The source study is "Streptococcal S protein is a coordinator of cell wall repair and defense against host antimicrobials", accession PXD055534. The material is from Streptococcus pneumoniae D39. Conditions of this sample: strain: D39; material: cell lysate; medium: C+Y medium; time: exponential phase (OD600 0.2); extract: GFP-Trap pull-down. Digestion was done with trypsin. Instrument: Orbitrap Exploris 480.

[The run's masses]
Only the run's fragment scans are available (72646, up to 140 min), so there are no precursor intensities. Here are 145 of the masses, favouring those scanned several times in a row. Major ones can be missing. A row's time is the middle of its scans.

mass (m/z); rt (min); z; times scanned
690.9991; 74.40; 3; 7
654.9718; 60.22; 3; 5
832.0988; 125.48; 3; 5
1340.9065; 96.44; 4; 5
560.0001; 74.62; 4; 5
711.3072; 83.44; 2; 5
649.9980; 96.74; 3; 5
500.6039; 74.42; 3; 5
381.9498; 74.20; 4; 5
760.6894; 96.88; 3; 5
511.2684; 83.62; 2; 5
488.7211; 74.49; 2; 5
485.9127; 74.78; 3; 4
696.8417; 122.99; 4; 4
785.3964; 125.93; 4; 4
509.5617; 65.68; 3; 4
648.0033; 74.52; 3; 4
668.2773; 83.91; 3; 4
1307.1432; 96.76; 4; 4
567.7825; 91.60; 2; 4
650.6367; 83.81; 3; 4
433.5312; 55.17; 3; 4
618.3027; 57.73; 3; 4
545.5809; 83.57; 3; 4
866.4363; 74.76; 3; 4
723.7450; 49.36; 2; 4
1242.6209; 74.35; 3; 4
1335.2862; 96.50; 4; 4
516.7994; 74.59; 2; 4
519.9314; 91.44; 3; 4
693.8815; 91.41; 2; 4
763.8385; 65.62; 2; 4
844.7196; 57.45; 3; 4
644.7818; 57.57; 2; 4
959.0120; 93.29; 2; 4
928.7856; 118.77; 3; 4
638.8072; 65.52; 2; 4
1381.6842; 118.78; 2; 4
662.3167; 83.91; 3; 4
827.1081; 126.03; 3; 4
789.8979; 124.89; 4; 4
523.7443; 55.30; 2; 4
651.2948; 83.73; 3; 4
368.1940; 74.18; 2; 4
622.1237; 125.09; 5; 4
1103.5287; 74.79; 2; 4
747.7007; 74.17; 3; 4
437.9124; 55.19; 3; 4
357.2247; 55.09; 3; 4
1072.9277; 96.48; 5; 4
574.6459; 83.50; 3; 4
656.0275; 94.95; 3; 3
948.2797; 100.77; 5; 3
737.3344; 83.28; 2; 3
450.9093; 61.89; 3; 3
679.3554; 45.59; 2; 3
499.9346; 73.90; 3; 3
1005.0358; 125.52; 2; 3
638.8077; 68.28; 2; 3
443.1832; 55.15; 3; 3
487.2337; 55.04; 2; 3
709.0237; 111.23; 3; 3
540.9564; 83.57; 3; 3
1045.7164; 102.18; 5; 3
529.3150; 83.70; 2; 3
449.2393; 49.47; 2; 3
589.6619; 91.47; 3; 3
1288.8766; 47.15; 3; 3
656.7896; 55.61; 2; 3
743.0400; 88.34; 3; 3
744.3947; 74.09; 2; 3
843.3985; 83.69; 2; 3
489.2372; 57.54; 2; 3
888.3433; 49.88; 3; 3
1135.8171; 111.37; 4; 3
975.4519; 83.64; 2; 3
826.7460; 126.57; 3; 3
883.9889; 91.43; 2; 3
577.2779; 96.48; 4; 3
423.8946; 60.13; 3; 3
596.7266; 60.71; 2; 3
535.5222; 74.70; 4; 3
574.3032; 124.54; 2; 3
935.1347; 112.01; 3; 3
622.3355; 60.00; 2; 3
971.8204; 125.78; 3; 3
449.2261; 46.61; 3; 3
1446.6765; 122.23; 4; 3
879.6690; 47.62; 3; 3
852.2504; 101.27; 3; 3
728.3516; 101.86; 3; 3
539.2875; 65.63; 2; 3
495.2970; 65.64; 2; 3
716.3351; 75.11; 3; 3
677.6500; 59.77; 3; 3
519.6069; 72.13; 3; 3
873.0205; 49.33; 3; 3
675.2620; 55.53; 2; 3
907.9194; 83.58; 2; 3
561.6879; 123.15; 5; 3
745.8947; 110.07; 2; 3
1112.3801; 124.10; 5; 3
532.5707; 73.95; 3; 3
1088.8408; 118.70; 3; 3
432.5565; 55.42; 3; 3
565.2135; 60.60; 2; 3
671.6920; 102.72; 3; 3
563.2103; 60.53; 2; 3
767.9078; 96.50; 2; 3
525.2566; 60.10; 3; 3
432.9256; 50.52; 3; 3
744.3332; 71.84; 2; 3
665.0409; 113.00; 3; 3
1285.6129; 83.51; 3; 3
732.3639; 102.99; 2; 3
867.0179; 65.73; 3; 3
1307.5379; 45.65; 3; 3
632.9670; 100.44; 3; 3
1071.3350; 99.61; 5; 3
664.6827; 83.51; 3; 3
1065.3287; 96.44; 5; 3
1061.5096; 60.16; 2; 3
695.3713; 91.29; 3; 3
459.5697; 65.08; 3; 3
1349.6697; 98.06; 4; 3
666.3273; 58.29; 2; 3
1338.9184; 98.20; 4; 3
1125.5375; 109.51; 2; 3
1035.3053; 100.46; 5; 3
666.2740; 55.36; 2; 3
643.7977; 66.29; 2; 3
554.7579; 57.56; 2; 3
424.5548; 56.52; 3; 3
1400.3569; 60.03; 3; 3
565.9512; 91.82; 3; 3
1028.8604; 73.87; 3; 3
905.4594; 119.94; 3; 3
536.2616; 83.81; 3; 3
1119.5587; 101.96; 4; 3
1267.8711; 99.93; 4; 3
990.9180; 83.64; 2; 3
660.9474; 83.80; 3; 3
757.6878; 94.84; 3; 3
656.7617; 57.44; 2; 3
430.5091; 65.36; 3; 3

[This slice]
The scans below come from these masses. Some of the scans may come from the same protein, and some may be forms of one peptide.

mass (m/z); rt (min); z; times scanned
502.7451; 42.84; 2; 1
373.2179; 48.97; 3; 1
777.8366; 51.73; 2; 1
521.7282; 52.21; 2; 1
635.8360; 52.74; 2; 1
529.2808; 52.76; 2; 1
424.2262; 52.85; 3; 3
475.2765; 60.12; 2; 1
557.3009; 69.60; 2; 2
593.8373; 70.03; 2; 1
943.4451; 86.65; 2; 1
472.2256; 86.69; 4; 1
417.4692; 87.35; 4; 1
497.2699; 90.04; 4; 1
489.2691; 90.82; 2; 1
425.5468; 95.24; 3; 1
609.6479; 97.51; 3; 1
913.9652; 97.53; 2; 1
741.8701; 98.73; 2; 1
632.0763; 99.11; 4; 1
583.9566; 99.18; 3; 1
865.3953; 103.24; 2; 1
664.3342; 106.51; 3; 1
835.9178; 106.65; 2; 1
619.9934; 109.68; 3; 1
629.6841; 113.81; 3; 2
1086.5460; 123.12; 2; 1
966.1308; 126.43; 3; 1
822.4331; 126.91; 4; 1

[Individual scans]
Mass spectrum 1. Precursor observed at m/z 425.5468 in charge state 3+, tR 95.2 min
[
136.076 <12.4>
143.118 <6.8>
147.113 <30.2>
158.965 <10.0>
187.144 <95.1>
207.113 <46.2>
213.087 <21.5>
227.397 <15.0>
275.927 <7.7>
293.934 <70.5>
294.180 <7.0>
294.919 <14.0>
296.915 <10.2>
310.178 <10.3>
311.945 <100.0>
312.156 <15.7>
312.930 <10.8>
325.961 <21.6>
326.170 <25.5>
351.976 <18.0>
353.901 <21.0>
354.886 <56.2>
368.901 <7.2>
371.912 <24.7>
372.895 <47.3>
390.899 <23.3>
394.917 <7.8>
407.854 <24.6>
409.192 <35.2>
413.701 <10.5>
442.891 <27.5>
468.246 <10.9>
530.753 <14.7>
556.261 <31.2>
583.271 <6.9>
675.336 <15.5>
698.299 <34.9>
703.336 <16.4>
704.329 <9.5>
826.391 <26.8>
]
Peptide call: unassigned

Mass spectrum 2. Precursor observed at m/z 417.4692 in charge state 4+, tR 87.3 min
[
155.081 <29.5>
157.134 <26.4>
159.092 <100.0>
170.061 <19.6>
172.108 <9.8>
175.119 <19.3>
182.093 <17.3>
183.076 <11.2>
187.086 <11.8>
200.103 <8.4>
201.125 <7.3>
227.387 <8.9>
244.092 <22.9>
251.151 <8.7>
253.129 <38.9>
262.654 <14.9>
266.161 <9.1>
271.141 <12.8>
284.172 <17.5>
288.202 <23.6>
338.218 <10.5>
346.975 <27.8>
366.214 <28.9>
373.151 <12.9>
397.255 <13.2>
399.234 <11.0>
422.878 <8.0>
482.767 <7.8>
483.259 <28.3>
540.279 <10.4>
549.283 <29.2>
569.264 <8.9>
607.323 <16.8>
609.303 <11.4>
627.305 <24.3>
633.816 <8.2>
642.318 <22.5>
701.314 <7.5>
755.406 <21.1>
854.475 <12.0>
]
Peptide call: QAALWDQVKDDLHK
Conf.: 99%
Next best: none close
From: Phosphate import ATP-binding protein PstB 2 (pstB2, Q8DPB4)
Fragment assignments: [(284.172, "y2 +HK"), (397.255, "y3 +L"), (627.305, "y5 +DD"), (755.406, "y6 +K"), (854.475, "y7 +V"), (549.283, "y9++ +DQ"), (642.318, "y10++ +W"), (200.103, "b2 +QA"), (271.141, "b3 +A"), (266.161, "y2-H2O"), (609.303, "y5-H2O"), (482.767, "y8-H2O++"), (483.259, "y8-NH3++"), (540.279, "y9-H2O++"), (633.816, "y10-NH3++"), (182.093, "b2-H2O"), (183.076, "b2-NH3"), (253.129, "b3-H2O"), (366.214, "b4-H2O"), (172.108, "a2"), (244.092, "int(DQ)"), (251.151, "int(LH)"), (159.092, "imm. W")]

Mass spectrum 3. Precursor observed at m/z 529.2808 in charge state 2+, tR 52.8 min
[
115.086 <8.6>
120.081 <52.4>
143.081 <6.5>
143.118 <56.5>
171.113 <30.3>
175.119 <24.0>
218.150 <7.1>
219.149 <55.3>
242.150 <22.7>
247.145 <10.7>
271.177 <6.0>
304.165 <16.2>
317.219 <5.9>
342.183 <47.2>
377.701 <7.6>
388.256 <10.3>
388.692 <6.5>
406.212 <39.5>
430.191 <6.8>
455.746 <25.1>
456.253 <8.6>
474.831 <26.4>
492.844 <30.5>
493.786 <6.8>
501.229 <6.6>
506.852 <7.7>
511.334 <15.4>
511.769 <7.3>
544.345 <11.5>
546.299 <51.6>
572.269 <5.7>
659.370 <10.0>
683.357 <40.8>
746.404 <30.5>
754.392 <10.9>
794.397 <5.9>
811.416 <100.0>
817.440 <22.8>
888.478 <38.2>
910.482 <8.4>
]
Peptide call: FVGAHGNSIR
Conf.: 99%
Next best: none close
From: 2,3-bisphosphoglycerate-dependent phosphoglycerate mutase (gpmA, Q04JB4)
Fragment assignments: [(175.119, "y1 +R"), (546.299, "y5"), (683.357, "y6 +H"), (342.183, "y6++"), (754.392, "y7 +A"), (377.701, "y7++"), (811.416, "y8 +G"), (406.212, "y8++"), (910.482, "y9 +V"), (455.746, "y9++"), (247.145, "b2 +FV"), (304.165, "b3 +G"), (271.177, "y2-NH3"), (794.397, "y8-NH3"), (219.149, "a2"), (120.081, "imm. F")]

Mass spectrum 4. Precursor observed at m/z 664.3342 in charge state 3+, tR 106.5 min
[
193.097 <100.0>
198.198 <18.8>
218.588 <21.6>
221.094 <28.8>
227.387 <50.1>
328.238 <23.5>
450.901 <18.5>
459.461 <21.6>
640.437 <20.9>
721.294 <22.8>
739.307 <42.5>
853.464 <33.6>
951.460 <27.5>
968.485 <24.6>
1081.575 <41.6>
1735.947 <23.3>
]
Peptide call: GYDSAGIFVLDGADNHLVK
Conf.: 60%
Next best: none close
From: Glutamine--fructose-6-phosphate aminotransferase [isomerizing] (glmS, Q8DRA8), if the peptide is right
Fragment assignments: [(853.464, "y8"), (968.485, "y9 +D"), (1081.575, "y10 +L"), (221.094, "b2 +GY"), (951.460, "y9-NH3"), (193.097, "a2")]

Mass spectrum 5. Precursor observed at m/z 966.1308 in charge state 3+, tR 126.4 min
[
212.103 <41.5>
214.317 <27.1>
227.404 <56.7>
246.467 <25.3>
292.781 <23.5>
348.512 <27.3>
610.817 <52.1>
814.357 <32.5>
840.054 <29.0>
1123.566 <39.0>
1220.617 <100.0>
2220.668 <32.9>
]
Peptide call: GLSDDEIMDVEIPNFPPLVFEFDEK at M+1
Conf.: 60%
Next best: none close
From: 2,3-bisphosphoglycerate-dependent phosphoglycerate mutase (gpmA, Q04JB4), if the peptide is right
Fragment assignments: [(814.357, "y6"), (1123.566, "y9 +PLV"), (1220.617, "y10 +P"), (610.817, "y10++"), (212.103, "int(PN)")]

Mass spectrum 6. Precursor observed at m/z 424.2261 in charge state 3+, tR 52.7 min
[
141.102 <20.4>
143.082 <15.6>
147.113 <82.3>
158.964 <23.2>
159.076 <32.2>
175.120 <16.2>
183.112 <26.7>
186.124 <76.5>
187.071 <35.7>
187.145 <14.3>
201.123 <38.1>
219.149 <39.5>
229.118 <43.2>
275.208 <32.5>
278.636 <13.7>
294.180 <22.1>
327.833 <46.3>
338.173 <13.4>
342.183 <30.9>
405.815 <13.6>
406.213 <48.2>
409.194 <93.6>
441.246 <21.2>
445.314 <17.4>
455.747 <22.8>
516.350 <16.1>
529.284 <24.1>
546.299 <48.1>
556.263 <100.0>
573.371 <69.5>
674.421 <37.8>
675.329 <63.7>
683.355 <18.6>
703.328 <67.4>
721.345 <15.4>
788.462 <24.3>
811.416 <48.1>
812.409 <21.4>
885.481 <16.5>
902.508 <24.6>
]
Relative to scan 3, this peptide measures about 213.11 Da heavier. Shared peaks include that scan's y1, y5, y6, y6++, y8, y8++ and y9++.
Peptide call: NVFVGAHGNSIR
Conf.: 99%
Next best: none close
From: 2,3-bisphosphoglycerate-dependent phosphoglycerate mutase (gpmA, Q04JB4)
Fragment assignments: [(175.120, "y1 +R"), (546.299, "y5"), (683.355, "y6 +H"), (342.183, "y6++"), (811.416, "y8 +GA"), (406.213, "y8++"), (455.747, "y9++ +V"), (529.284, "y10++ +F"), (186.124, "a2")]

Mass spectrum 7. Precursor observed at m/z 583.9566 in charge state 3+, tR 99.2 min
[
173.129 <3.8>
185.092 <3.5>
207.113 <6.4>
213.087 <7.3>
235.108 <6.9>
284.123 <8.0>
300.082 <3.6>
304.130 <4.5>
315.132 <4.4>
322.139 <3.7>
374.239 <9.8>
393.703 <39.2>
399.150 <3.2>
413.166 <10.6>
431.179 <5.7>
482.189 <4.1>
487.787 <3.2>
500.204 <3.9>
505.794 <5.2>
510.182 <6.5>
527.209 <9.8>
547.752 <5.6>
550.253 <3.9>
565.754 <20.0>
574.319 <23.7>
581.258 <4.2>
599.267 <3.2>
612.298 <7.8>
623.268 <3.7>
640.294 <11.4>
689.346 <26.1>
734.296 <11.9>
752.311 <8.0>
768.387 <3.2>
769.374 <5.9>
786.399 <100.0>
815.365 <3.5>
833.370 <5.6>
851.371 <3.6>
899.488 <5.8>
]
Peptide call: YASLDDSVIPDAENLK
Conf.: 99%
Next best: none close
From: 2,3-bisphosphoglycerate-dependent phosphoglycerate mutase (gpmA, Q04JB4)
Fragment assignments: [(374.239, "y3 +NLK"), (574.319, "y5 +AE"), (689.346, "y6 +D"), (786.399, "y7 +P"), (393.703, "y7++"), (899.488, "y8 +I"), (235.108, "b2 +YA"), (322.139, "b3 +S"), (550.253, "b5 +LD"), (752.311, "b7 +DS"), (851.371, "b8 +V"), (768.387, "y7-H2O"), (769.374, "y7-NH3"), (304.130, "b3-H2O"), (734.296, "b7-H2O"), (833.370, "b8-H2O"), (207.113, "a2"), (185.092, "int(PD-CO)"), (213.087, "int(PD)"), (284.123, "int(PDA)"), (315.132, "int(AEN)"), (413.166, "int(PDAE)"), (431.179, "int(SLDD)"), (527.209, "int(PDAEN)"), (640.294, "int(PDAENL)")]

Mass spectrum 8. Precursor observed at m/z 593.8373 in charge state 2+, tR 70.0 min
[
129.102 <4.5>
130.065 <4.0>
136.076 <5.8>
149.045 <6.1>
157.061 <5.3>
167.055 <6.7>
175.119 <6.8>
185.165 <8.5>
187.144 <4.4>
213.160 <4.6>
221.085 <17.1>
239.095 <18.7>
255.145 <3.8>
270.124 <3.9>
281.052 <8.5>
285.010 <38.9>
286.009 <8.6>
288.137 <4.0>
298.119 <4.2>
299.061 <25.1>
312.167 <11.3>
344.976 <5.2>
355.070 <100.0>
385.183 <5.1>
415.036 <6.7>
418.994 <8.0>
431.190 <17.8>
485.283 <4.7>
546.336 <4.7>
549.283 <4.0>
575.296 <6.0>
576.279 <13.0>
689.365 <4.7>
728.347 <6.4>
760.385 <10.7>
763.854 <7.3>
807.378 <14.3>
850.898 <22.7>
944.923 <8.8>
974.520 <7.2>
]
Peptide call: VLTIAEENVAK
Conf.: 60%
Next best: none close
From: Glutamine--fructose-6-phosphate aminotransferase [isomerizing] (glmS, Q8DRA8), if the peptide is right
Fragment assignments: [(760.385, "y7"), (974.520, "y9 +TI"), (213.160, "b2 +VL"), (129.102, "y1-H2O"), (185.165, "a2")]

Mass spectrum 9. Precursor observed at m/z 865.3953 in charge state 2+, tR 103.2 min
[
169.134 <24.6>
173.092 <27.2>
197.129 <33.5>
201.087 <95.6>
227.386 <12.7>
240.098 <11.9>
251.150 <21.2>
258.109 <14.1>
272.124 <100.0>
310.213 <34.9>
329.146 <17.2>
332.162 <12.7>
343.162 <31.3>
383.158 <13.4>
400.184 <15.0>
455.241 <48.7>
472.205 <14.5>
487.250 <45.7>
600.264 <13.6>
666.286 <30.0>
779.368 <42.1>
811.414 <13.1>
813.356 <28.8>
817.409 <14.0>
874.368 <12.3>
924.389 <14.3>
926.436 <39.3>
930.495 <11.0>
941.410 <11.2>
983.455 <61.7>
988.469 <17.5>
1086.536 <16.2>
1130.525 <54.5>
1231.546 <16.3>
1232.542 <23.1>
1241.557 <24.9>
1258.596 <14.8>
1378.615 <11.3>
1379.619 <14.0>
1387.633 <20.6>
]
Peptide call: AEAAEQFGDEQVHIW
Conf.: 99%
Next best: none close
From: 2,3-bisphosphoglycerate-dependent phosphoglycerate mutase (gpmA, Q04JB4)
Fragment assignments: [(455.241, "y3 +HIW"), (811.414, "y6 +EQV"), (926.436, "y7 +D"), (983.455, "y8 +G"), (1130.525, "y9 +F"), (1258.596, "y10 +Q"), (1387.633, "y11 +E"), (201.087, "b2 +AE"), (272.124, "b3 +A"), (343.162, "b4 +A"), (472.205, "b5 +E"), (600.264, "b6 +Q"), (1241.557, "y10-NH3"), (173.092, "a2"), (240.098, "int(EQ-H2O)"), (251.150, "int(HI)"), (258.109, "int(EQ)"), (329.146, "int(AEQ)"), (400.184, "int(AAEQ)")]

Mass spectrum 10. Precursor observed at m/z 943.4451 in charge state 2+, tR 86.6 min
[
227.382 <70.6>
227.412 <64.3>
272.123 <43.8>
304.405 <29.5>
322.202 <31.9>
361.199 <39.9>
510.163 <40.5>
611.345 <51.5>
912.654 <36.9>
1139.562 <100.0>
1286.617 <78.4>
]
Compared with scan 9, this peptide measures about 156.10 Da heavier. Shared peaks include that scan's b3. Shifted by that mass: scan 9's y3 to 611.345 (y4 here), y8 to 1139.562 (y9 here), y9 to 1286.617 (y10 here).
Peptide call: AEAAEQFGDEQVHIWR
Conf.: 90%
Next best: none close
From: 2,3-bisphosphoglycerate-dependent phosphoglycerate mutase (gpmA, Q04JB4)
Fragment assignments: [(361.199, "y2 +WR"), (611.345, "y4 +HI"), (1139.562, "y9"), (1286.617, "y10 +F"), (272.123, "b3 +AEA")]

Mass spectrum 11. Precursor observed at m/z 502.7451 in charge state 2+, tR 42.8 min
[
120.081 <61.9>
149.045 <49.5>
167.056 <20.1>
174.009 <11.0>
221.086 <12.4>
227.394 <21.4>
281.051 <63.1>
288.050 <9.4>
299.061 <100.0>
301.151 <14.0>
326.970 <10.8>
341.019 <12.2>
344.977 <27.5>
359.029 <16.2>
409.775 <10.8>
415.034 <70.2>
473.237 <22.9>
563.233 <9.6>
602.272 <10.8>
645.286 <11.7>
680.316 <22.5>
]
Peptide call: no confident match

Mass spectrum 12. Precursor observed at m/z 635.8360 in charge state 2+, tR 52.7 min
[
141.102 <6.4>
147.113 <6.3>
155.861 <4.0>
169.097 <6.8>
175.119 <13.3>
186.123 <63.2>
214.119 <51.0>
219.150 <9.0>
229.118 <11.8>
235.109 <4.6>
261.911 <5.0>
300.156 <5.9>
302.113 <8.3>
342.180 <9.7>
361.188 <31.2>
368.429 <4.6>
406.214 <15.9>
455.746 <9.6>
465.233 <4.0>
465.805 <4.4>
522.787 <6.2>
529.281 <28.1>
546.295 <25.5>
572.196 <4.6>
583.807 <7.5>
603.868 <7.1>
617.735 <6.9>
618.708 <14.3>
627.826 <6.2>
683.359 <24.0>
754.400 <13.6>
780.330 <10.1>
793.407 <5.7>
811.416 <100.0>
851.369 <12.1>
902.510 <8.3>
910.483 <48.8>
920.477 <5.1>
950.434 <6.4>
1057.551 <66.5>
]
Same neutral mass as scan 6, in a different charge state and at about the same time. The peaks in common include that scan's y1, y5, y6, y6++, y8, y8++, y9++ and y10++.
Peptide call: NVFVGAHGNSIR
Conf.: 99%
Next best: none close
From: 2,3-bisphosphoglycerate-dependent phosphoglycerate mutase (gpmA, Q04JB4)
Fragment assignments: [(175.119, "y1 +R"), (546.295, "y5"), (683.359, "y6 +H"), (342.180, "y6++"), (754.400, "y7 +A"), (811.416, "y8 +G"), (406.214, "y8++"), (910.483, "y9 +V"), (455.746, "y9++"), (1057.551, "y10 +F"), (529.281, "y10++"), (214.119, "b2 +NV"), (361.188, "b3 +F"), (793.407, "y8-H2O"), (186.123, "a2")]

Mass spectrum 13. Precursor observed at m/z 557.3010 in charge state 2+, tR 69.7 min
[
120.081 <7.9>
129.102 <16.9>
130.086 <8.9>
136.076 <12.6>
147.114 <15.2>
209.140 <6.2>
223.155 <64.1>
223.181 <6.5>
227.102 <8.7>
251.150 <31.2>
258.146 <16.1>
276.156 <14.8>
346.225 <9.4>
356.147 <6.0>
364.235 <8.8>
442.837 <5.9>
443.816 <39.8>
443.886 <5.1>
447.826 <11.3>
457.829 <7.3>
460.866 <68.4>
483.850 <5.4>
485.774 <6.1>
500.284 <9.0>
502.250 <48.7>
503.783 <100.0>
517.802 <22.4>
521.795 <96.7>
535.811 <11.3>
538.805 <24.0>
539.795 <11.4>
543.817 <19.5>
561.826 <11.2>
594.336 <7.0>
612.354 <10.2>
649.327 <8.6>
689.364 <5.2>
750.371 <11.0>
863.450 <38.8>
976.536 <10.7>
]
Peptide call: HILTFPEEK
Conf.: 99%
Next best: none close
From: Phosphate import ATP-binding protein PstB 2 (pstB2, Q8DPB4)
Fragment assignments: [(147.114, "y1 +K"), (276.156, "y2 +E"), (502.250, "y4 +PE"), (649.327, "y5 +F"), (750.371, "y6 +T"), (863.450, "y7 +L"), (976.536, "y8 +I"), (251.150, "b2 +HI"), (364.235, "b3 +L"), (612.354, "b5 +TF"), (129.102, "y1-H2O"), (130.086, "y1-NH3"), (258.146, "y2-H2O"), (346.225, "b3-H2O"), (594.336, "b5-H2O"), (223.155, "a2"), (356.147, "int(PEE)"), (120.081, "imm. F")]

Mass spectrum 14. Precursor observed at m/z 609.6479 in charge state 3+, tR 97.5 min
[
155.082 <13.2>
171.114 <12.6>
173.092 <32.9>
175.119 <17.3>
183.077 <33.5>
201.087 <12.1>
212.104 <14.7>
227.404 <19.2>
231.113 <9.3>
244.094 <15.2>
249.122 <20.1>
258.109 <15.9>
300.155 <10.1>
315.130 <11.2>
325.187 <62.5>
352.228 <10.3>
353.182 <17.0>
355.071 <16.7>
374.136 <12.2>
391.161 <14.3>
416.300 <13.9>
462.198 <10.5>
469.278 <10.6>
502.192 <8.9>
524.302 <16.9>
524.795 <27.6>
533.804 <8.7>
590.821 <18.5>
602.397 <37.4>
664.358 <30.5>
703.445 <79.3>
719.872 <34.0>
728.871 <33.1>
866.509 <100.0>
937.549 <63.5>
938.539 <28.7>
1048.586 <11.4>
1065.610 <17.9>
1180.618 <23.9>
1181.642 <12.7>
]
Peptide call: EAGIEFDQAYTSVLKR
Conf.: 99%
Next best: none close
From: 2,3-bisphosphoglycerate-dependent phosphoglycerate mutase (gpmA, Q04JB4)
Fragment assignments: [(175.119, "y1 +R"), (416.300, "y3 +LK"), (602.397, "y5 +SV"), (703.445, "y6 +T"), (352.228, "y6++"), (866.509, "y7 +Y"), (937.549, "y8 +A"), (469.278, "y8++"), (1065.610, "y9 +Q"), (1180.618, "y10 +D"), (590.821, "y10++"), (664.358, "y11++ +F"), (728.871, "y12++ +E"), (201.087, "b2 +EA"), (258.109, "b3 +G"), (1048.586, "y9-NH3"), (524.302, "y9-H2O++"), (524.795, "y9-NH3++"), (719.872, "y12-H2O++"), (183.077, "b2-H2O"), (353.182, "b4-H2O"), (173.092, "a2"), (171.114, "int(GI)"), (244.094, "int(DQ)"), (300.155, "int(GIE)"), (315.130, "int(DQA)"), (391.161, "int(FDQ)"), (462.198, "int(FDQA)")]

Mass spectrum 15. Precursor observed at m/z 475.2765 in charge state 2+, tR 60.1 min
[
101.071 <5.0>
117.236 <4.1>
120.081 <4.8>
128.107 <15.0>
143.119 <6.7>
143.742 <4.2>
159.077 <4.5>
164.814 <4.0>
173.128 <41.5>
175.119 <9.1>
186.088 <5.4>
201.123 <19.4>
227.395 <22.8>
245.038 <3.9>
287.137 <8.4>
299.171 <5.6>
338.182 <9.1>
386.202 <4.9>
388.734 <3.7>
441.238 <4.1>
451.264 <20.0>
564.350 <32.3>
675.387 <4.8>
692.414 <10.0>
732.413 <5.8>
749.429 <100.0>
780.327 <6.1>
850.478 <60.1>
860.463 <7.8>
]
Peptide call: VTGQILYR
Conf.: 99%
Next best: none close
From: Phosphate import ATP-binding protein PstB 2 (pstB2, Q8DPB4)
Fragment assignments: [(175.119, "y1 +R"), (338.182, "y2 +Y"), (451.264, "y3 +L"), (564.350, "y4 +I"), (692.414, "y5 +Q"), (749.429, "y6 +G"), (850.478, "y7 +T"), (201.123, "b2 +VT"), (386.202, "b4 +GQ"), (675.387, "y5-NH3"), (173.128, "a2"), (159.077, "int(TG)"), (186.088, "int(GQ)"), (287.137, "int(TGQ)"), (299.171, "int(GQI)"), (101.071, "imm. Q")]

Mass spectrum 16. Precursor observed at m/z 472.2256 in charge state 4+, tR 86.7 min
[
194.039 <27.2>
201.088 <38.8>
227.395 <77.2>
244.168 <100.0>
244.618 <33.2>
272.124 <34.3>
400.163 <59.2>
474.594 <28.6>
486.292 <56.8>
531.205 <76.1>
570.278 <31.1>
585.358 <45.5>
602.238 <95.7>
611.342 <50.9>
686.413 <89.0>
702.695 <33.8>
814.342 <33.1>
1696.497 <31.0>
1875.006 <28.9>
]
Compared with scan 9, this peptide measures about 156.10 Da heavier. Recurring here: that scan's b2 and b3. Shifted by that mass: scan 9's y3 to 611.342 (y4 here).
Peptide call: AEAAEQFGDEQVHIWR
Conf.: 90%
Next best: none close
From: 2,3-bisphosphoglycerate-dependent phosphoglycerate mutase (gpmA, Q04JB4)
Fragment assignments: [(611.342, "y4"), (570.278, "y9++"), (201.088, "b2 +AE"), (272.124, "b3 +A")]

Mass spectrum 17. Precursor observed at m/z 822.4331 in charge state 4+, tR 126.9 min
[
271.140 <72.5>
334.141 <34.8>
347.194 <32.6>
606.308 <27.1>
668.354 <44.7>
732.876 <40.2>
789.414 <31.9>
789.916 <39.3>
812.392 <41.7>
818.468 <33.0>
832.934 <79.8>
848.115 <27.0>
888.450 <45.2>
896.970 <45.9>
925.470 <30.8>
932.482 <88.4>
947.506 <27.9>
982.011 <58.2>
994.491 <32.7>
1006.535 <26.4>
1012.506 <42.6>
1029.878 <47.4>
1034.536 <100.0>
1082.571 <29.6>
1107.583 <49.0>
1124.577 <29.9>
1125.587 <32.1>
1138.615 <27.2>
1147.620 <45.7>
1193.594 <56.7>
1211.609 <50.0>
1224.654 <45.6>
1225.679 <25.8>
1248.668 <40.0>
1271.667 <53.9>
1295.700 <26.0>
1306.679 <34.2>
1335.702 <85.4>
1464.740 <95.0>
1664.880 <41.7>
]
Peptide call: AQAFDLVHELSIVAQSIESTLSEKETIEAK
Conf.: 99%
Next best: none close
From: Glutamine--fructose-6-phosphate aminotransferase [isomerizing] (glmS, Q8DRA8)
Fragment assignments: [(347.194, "y3 +EAK"), (818.468, "y7"), (947.506, "y8 +E"), (1034.536, "y9 +S"), (1147.620, "y10 +L"), (1248.668, "y11 +T"), (1335.702, "y12 +S"), (668.354, "y12++"), (1464.740, "y13 +E"), (732.876, "y13++"), (789.414, "y14++ +I"), (1664.880, "y15 +S"), (832.934, "y15++"), (896.970, "y16++ +Q"), (932.482, "y17++ +A"), (982.011, "y18++ +V"), (1138.615, "y21++ +LSI"), (1271.667, "y23++ +HE"), (848.115, "y23+++"), (1029.878, "y28+++"), (271.140, "b3 +AQA"), (1124.577, "b10"), (1211.609, "b11 +S"), (606.308, "b11++"), (888.450, "y16-NH3++"), (1193.594, "b11-H2O"), (1306.679, "b12-H2O"), (334.141, "int(AFD)"), (789.916, "y14++ 13C"), (1125.587, "b10 13C")]

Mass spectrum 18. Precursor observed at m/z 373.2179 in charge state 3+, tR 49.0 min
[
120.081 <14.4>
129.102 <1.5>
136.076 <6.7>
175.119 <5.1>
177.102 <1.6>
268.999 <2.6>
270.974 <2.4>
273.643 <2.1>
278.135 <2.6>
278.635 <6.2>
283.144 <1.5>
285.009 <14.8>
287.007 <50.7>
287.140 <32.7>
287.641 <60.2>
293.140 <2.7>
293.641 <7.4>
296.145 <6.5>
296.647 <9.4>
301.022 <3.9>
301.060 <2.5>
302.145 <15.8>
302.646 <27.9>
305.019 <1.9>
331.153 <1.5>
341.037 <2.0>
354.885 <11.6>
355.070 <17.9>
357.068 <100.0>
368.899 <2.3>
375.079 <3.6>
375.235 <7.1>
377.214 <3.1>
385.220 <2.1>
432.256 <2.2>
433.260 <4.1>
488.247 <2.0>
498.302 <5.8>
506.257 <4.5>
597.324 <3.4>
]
Peptide call: VRELLETTR at M+1
Conf.: 85%
Next best: none close
From: Glutamine--fructose-6-phosphate aminotransferase [isomerizing] (glmS, Q8DRA8)
Fragment assignments: [(175.119, "y1 +R"), (377.214, "y3 +TT"), (506.257, "y4 +E"), (385.220, "b3 +VRE"), (498.302, "b4 +L"), (488.247, "y4-H2O"), (120.081, "b2-NH3++")]

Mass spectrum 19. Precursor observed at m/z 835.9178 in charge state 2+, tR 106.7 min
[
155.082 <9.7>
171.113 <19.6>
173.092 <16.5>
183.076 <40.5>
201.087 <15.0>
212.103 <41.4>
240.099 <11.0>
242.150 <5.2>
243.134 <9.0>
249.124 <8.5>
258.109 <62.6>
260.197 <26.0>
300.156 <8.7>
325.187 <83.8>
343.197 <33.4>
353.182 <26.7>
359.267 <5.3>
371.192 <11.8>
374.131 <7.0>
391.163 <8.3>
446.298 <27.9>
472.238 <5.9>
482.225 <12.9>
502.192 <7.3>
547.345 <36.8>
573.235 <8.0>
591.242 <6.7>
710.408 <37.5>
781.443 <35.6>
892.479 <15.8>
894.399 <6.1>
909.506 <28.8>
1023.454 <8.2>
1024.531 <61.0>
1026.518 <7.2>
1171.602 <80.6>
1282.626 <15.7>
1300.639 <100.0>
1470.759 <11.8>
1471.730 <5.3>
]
Compared with scan 14, this peptide measures about 156.10 Da lighter. The peaks in common include scan 14's b2 and b3. Shifted by that mass: that scan's y3 to 260.197 (y2 here), y5 to 446.298 (y4 here), y6 to 547.345 (y5 here), y7 to 710.408 (y6 here), y8 to 781.443 (y7 here).
Peptide call: EAGIEFDQAYTSVLK
Conf.: 99%
Next best: none close
From: 2,3-bisphosphoglycerate-dependent phosphoglycerate mutase (gpmA, Q04JB4)
Fragment assignments: [(260.197, "y2 +LK"), (359.267, "y3 +V"), (446.298, "y4 +S"), (547.345, "y5 +T"), (710.408, "y6 +Y"), (781.443, "y7 +A"), (909.506, "y8 +Q"), (1024.531, "y9 +D"), (1171.602, "y10 +F"), (1300.639, "y11 +E"), (1470.759, "y13 +GI"), (201.087, "b2 +EA"), (258.109, "b3 +G"), (371.192, "b4 +I"), (892.479, "y8-NH3"), (1282.626, "y11-H2O"), (183.076, "b2-H2O"), (240.099, "b3-H2O"), (353.182, "b4-H2O"), (482.225, "b5-H2O"), (173.092, "a2"), (343.197, "a4"), (171.113, "int(GI)"), (242.150, "int(AGI)"), (243.134, "int(IE)"), (300.156, "int(GIE)"), (391.163, "int(FDQ)")]

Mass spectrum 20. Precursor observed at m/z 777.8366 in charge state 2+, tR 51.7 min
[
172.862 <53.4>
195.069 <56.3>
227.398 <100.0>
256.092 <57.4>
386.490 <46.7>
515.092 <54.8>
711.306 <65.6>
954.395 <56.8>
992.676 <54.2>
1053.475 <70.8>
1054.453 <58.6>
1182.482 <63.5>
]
Peptide call: ADSVEVQDYDGNSR
Conf.: 90%
Next best: none close
From: Glutamine--fructose-6-phosphate aminotransferase [isomerizing] (glmS, Q8DRA8)
Fragment assignments: [(711.306, "y6"), (954.395, "y8 +QD"), (1053.475, "y9 +V"), (1182.482, "y10 +E"), (256.092, "b3-H2O")]

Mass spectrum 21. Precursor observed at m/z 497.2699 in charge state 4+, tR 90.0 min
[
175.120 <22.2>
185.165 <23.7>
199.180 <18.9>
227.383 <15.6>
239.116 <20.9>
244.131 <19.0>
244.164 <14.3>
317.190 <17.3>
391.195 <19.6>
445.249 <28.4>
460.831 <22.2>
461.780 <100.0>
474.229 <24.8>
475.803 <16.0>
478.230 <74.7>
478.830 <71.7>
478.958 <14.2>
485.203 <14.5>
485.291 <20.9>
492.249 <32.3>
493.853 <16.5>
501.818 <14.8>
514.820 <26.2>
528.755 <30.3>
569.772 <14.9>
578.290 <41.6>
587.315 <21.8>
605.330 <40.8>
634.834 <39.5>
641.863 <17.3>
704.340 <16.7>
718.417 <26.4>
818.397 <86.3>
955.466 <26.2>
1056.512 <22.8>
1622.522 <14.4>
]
Peptide call: KDFTIIIVTHNMQQAAR
Conf.: 99%
Next best: none close
From: Phosphate import ATP-binding protein PstB 2 (pstB2, Q8DPB4)
Fragment assignments: [(175.120, "y1 +R"), (317.190, "y3 +AA"), (445.249, "y4 +Q"), (704.340, "y6 +MQ"), (818.397, "y7 +N"), (955.466, "y8 +H"), (478.230, "y8++"), (1056.512, "y9 +T"), (528.755, "y9++"), (578.290, "y10++ +V"), (634.834, "y11++ +I"), (244.131, "b2 +KD"), (391.195, "b3 +F"), (492.249, "b4 +T"), (605.330, "b5 +I"), (718.417, "b6 +I"), (641.863, "b11++"), (569.772, "y10-NH3++"), (474.229, "b4-H2O"), (587.315, "b5-H2O"), (239.116, "int(TH)")]

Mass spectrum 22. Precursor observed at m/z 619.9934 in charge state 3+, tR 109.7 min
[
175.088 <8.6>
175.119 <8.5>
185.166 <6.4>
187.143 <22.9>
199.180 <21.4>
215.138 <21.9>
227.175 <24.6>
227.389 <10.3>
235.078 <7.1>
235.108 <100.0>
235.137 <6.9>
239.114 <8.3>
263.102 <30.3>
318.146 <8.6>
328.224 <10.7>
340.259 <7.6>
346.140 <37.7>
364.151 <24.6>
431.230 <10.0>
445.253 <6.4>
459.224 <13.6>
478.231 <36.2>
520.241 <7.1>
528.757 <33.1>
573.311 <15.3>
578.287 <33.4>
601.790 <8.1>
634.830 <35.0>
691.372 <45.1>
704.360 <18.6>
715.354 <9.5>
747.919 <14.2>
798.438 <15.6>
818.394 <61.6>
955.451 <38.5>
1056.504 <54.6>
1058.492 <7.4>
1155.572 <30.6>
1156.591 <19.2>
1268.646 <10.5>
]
Compared with scan 21, this peptide measures about 128.09 Da lighter. Recurring here: that scan's y4, y7, y8, y8++, y9, y9++, y10++ and y11++. Shifted by that mass: scan 21's b3 to 263.102 (b2 here), b4 to 364.151 (b3 here).
Peptide call: DFTIIIVTHNMQQAAR
Conf.: 99%
Next best: none close
From: Phosphate import ATP-binding protein PstB 2 (pstB2, Q8DPB4)
Fragment assignments: [(175.119, "y1 +R"), (445.253, "y4 +QAA"), (573.311, "y5 +Q"), (704.360, "y6 +M"), (818.394, "y7 +N"), (955.451, "y8 +H"), (478.231, "y8++"), (1056.504, "y9 +T"), (528.757, "y9++"), (1155.572, "y10 +V"), (578.287, "y10++"), (1268.646, "y11 +I"), (634.830, "y11++"), (691.372, "y12++ +I"), (747.919, "y13++ +I"), (798.438, "y14++ +T"), (263.102, "b2 +DF"), (364.151, "b3 +T"), (520.241, "y9-NH3++"), (346.140, "b3-H2O"), (459.224, "b4-H2O"), (235.108, "a2"), (187.143, "int(TI-CO)"), (199.180, "int(II-CO)"), (215.138, "int(TI)"), (227.175, "int(II)"), (239.114, "int(TH)"), (328.224, "int(TII)"), (340.259, "int(III)")]

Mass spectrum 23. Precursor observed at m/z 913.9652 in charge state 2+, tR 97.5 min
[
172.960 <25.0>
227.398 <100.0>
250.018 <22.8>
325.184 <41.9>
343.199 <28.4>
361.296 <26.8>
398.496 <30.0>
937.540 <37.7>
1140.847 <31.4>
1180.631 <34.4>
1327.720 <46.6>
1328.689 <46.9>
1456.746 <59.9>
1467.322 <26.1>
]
Relative to scan 19, the neutral mass is about 156.09 Da heavier. Shifted by that mass: that scan's y7 to 937.540 (y8 here), y9 to 1180.631 (y10 here), y10 to 1327.720 (y11 here), y11 to 1456.746 (y12 here).
Peptide call: EAGIEFDQAYTSVLKR
Conf.: 90%
Next best: none close
From: 2,3-bisphosphoglycerate-dependent phosphoglycerate mutase (gpmA, Q04JB4)
Fragment assignments: [(937.540, "y8"), (1180.631, "y10 +DQ"), (1327.720, "y11 +F"), (1456.746, "y12 +E")]

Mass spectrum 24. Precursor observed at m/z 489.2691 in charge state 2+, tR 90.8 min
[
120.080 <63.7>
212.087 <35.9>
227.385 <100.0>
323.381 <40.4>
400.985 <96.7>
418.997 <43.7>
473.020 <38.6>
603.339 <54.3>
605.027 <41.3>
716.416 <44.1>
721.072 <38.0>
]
Peptide call: NFIEEVVK
Conf.: 75%
Next best: none close
From: Anthranilate synthase component II (trpG, A0A0H2ZMY6), if the peptide is right
Fragment assignments: [(603.339, "y5"), (716.416, "y6 +I"), (120.080, "imm. F")]

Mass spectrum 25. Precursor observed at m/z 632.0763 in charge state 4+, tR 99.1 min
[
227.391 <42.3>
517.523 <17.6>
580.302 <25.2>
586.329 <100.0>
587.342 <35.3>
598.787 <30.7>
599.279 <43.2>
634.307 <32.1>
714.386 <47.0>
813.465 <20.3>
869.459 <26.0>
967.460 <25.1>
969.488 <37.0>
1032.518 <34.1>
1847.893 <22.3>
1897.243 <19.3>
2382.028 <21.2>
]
Peptide call: AVQDADRIYILAAGTSYHAGFASK
Conf.: 90%
Next best: none close
From: Glutamine--fructose-6-phosphate aminotransferase [isomerizing] (glmS, Q8DRA8)
Fragment assignments: [(580.302, "y6"), (967.460, "y9 +SYH"), (598.787, "y12++ +AGT"), (634.307, "y13++ +A"), (869.459, "b8"), (1032.518, "b9 +Y")]

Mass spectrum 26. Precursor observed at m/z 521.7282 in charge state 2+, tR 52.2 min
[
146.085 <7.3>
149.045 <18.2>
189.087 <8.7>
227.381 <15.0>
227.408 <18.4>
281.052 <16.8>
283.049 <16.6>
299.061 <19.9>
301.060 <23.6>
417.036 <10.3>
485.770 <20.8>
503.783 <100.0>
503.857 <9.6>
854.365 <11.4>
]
Peptide call: STYNWDEK
Conf.: 50%
Next best: none close
From: Phosphate import ATP-binding protein PstB 2 (pstB2, Q8DPB4), if the peptide is right
Fragment assignments: [(854.365, "y6"), (189.087, "b2 +ST")]

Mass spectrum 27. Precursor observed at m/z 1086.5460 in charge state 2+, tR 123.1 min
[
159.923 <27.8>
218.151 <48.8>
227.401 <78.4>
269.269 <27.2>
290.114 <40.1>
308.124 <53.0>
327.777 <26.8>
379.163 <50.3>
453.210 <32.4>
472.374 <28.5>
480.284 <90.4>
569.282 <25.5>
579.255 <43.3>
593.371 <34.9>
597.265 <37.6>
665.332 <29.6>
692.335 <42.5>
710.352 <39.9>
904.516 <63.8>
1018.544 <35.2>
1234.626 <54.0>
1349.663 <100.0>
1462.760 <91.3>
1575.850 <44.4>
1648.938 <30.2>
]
Peptide call: GSYAFALIDSENPDVIYVAK
Conf.: 99%
Next best: none close
From: Glutamine--fructose-6-phosphate aminotransferase [isomerizing] (glmS, Q8DRA8)
Fragment assignments: [(218.151, "y2 +AK"), (480.284, "y4 +YV"), (593.371, "y5 +I"), (904.516, "y8 +PDV"), (1018.544, "y9 +N"), (1234.626, "y11 +SE"), (1349.663, "y12 +D"), (1462.760, "y13 +I"), (1575.850, "y14 +L"), (308.124, "b3 +GSY"), (379.163, "b4 +A"), (597.265, "b6 +FA"), (710.352, "b7 +L"), (290.114, "b3-H2O"), (579.255, "b6-H2O"), (692.335, "b7-H2O")]

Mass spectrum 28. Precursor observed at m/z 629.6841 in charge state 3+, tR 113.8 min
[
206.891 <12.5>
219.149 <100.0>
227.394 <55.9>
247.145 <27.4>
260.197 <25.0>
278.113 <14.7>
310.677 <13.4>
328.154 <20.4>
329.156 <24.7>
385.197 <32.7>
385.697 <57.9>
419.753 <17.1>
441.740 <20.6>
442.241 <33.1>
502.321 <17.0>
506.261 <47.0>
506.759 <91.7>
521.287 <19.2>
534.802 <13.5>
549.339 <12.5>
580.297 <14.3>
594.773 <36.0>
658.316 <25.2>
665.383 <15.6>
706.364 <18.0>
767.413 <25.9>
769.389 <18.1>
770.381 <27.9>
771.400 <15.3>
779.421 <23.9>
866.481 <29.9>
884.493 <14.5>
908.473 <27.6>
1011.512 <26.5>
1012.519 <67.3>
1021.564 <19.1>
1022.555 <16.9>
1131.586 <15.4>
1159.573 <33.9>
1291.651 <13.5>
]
Peptide call: FVLVHNGVIENYLEIK
Conf.: 99%
Next best: none close
From: Glutamine--fructose-6-phosphate aminotransferase [isomerizing] (glmS, Q8DRA8)
Fragment assignments: [(260.197, "y2 +IK"), (502.321, "y4 +LE"), (665.383, "y5 +Y"), (779.421, "y6 +N"), (908.473, "y7 +E"), (1021.564, "y8 +I"), (247.145, "b2 +FV"), (767.413, "b7"), (866.481, "b8 +V"), (706.364, "y12-NH3++"), (219.149, "a2")]

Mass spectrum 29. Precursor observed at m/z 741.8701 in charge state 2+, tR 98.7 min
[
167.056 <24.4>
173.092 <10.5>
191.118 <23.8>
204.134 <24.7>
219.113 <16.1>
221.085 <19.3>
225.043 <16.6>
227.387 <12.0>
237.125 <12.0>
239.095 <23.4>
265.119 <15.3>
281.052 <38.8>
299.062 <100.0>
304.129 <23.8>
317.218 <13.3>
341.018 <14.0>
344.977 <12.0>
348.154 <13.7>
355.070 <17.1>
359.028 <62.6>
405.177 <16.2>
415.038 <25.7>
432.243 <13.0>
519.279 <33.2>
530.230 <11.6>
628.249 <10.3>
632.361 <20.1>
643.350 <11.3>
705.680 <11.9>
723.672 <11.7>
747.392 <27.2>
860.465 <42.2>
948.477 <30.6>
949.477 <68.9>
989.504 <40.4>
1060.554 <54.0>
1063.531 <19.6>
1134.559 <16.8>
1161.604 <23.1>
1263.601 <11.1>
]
Peptide call: ASYTAELDLSDIGK
Conf.: 99%
Next best: none close
From: Glutamine--fructose-6-phosphate aminotransferase [isomerizing] (glmS, Q8DRA8)
Fragment assignments: [(204.134, "y2 +GK"), (317.218, "y3 +I"), (432.243, "y4 +D"), (519.279, "y5 +S"), (632.361, "y6 +L"), (747.392, "y7 +D"), (860.465, "y8 +L"), (989.504, "y9 +E"), (1060.554, "y10 +A"), (1161.604, "y11 +T"), (304.129, "b3-H2O"), (405.177, "b4-H2O")]

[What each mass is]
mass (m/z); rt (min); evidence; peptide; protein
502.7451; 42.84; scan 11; unassigned; -
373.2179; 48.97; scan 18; VRELLETTR at M+1; glmS
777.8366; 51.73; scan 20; ADSVEVQDYDGNSR; glmS
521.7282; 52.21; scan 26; STYNWDEK (only a guess); pstB2, if the peptide is right
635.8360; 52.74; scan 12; NVFVGAHGNSIR; gpmA
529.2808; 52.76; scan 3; FVGAHGNSIR; gpmA
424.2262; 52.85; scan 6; NVFVGAHGNSIR; gpmA
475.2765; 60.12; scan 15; VTGQILYR; pstB2
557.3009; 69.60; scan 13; HILTFPEEK; pstB2
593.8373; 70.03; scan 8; VLTIAEENVAK (uncertain); glmS, if the peptide is right
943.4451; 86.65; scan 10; AEAAEQFGDEQVHIWR; gpmA
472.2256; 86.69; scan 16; AEAAEQFGDEQVHIWR; gpmA
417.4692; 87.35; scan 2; QAALWDQVKDDLHK; pstB2
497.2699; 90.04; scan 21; KDFTIIIVTHNMQQAAR; pstB2
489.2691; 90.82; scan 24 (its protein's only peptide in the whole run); NFIEEVVK (uncertain); trpG, if the peptide is right (rests on one peptide)
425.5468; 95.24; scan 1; unassigned; -
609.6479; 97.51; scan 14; EAGIEFDQAYTSVLKR; gpmA
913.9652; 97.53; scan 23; EAGIEFDQAYTSVLKR; gpmA
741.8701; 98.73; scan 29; ASYTAELDLSDIGK; glmS
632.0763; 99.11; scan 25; AVQDADRIYILAAGTSYHAGFASK; glmS
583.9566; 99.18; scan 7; YASLDDSVIPDAENLK; gpmA
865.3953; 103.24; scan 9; AEAAEQFGDEQVHIW; gpmA
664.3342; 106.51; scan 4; GYDSAGIFVLDGADNHLVK (uncertain); glmS, if the peptide is right
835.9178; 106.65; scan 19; EAGIEFDQAYTSVLK; gpmA
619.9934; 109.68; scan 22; DFTIIIVTHNMQQAAR; pstB2
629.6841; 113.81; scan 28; FVLVHNGVIENYLEIK; glmS
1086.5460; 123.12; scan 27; GSYAFALIDSENPDVIYVAK; glmS
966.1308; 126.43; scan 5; GLSDDEIMDVEIPNFPPLVFEFDEK at M+1 (uncertain); gpmA, if the peptide is right
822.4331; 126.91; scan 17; AQAFDLVHELSIVAQSIESTLSEKETIEAK; glmS

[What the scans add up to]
- Scans 2, 13, 15, 21 and 22: 5 peptides of Phosphate import ATP-binding protein PstB 2 (pstB2, Q8DPB4). These scans cover residues 10-18, 78-85, 146-159 and 211-227 of its 267 residues. Scan 26 may belong here too.
- Scans 3, 6, 7, 9, 10, 12, 14, 16, 19 and 23: 7 peptides of 2,3-bisphosphoglycerate-dependent phosphoglycerate mutase (gpmA, Q04JB4). These scans cover residues 45-60, 99-114, 138-153 and 176-187 of its 230 residues. Scan 5 may belong here too.
- Scans 17, 18, 20, 25, 27, 28 and 29: 7 peptides of Glutamine--fructose-6-phosphate aminotransferase [isomerizing] (glmS, Q8DRA8). These scans cover residues 93-108, 154-173, 216-229, 232-245, 286-309 and 425-463 of its 602 residues. Scans 4 and 8 may belong here too.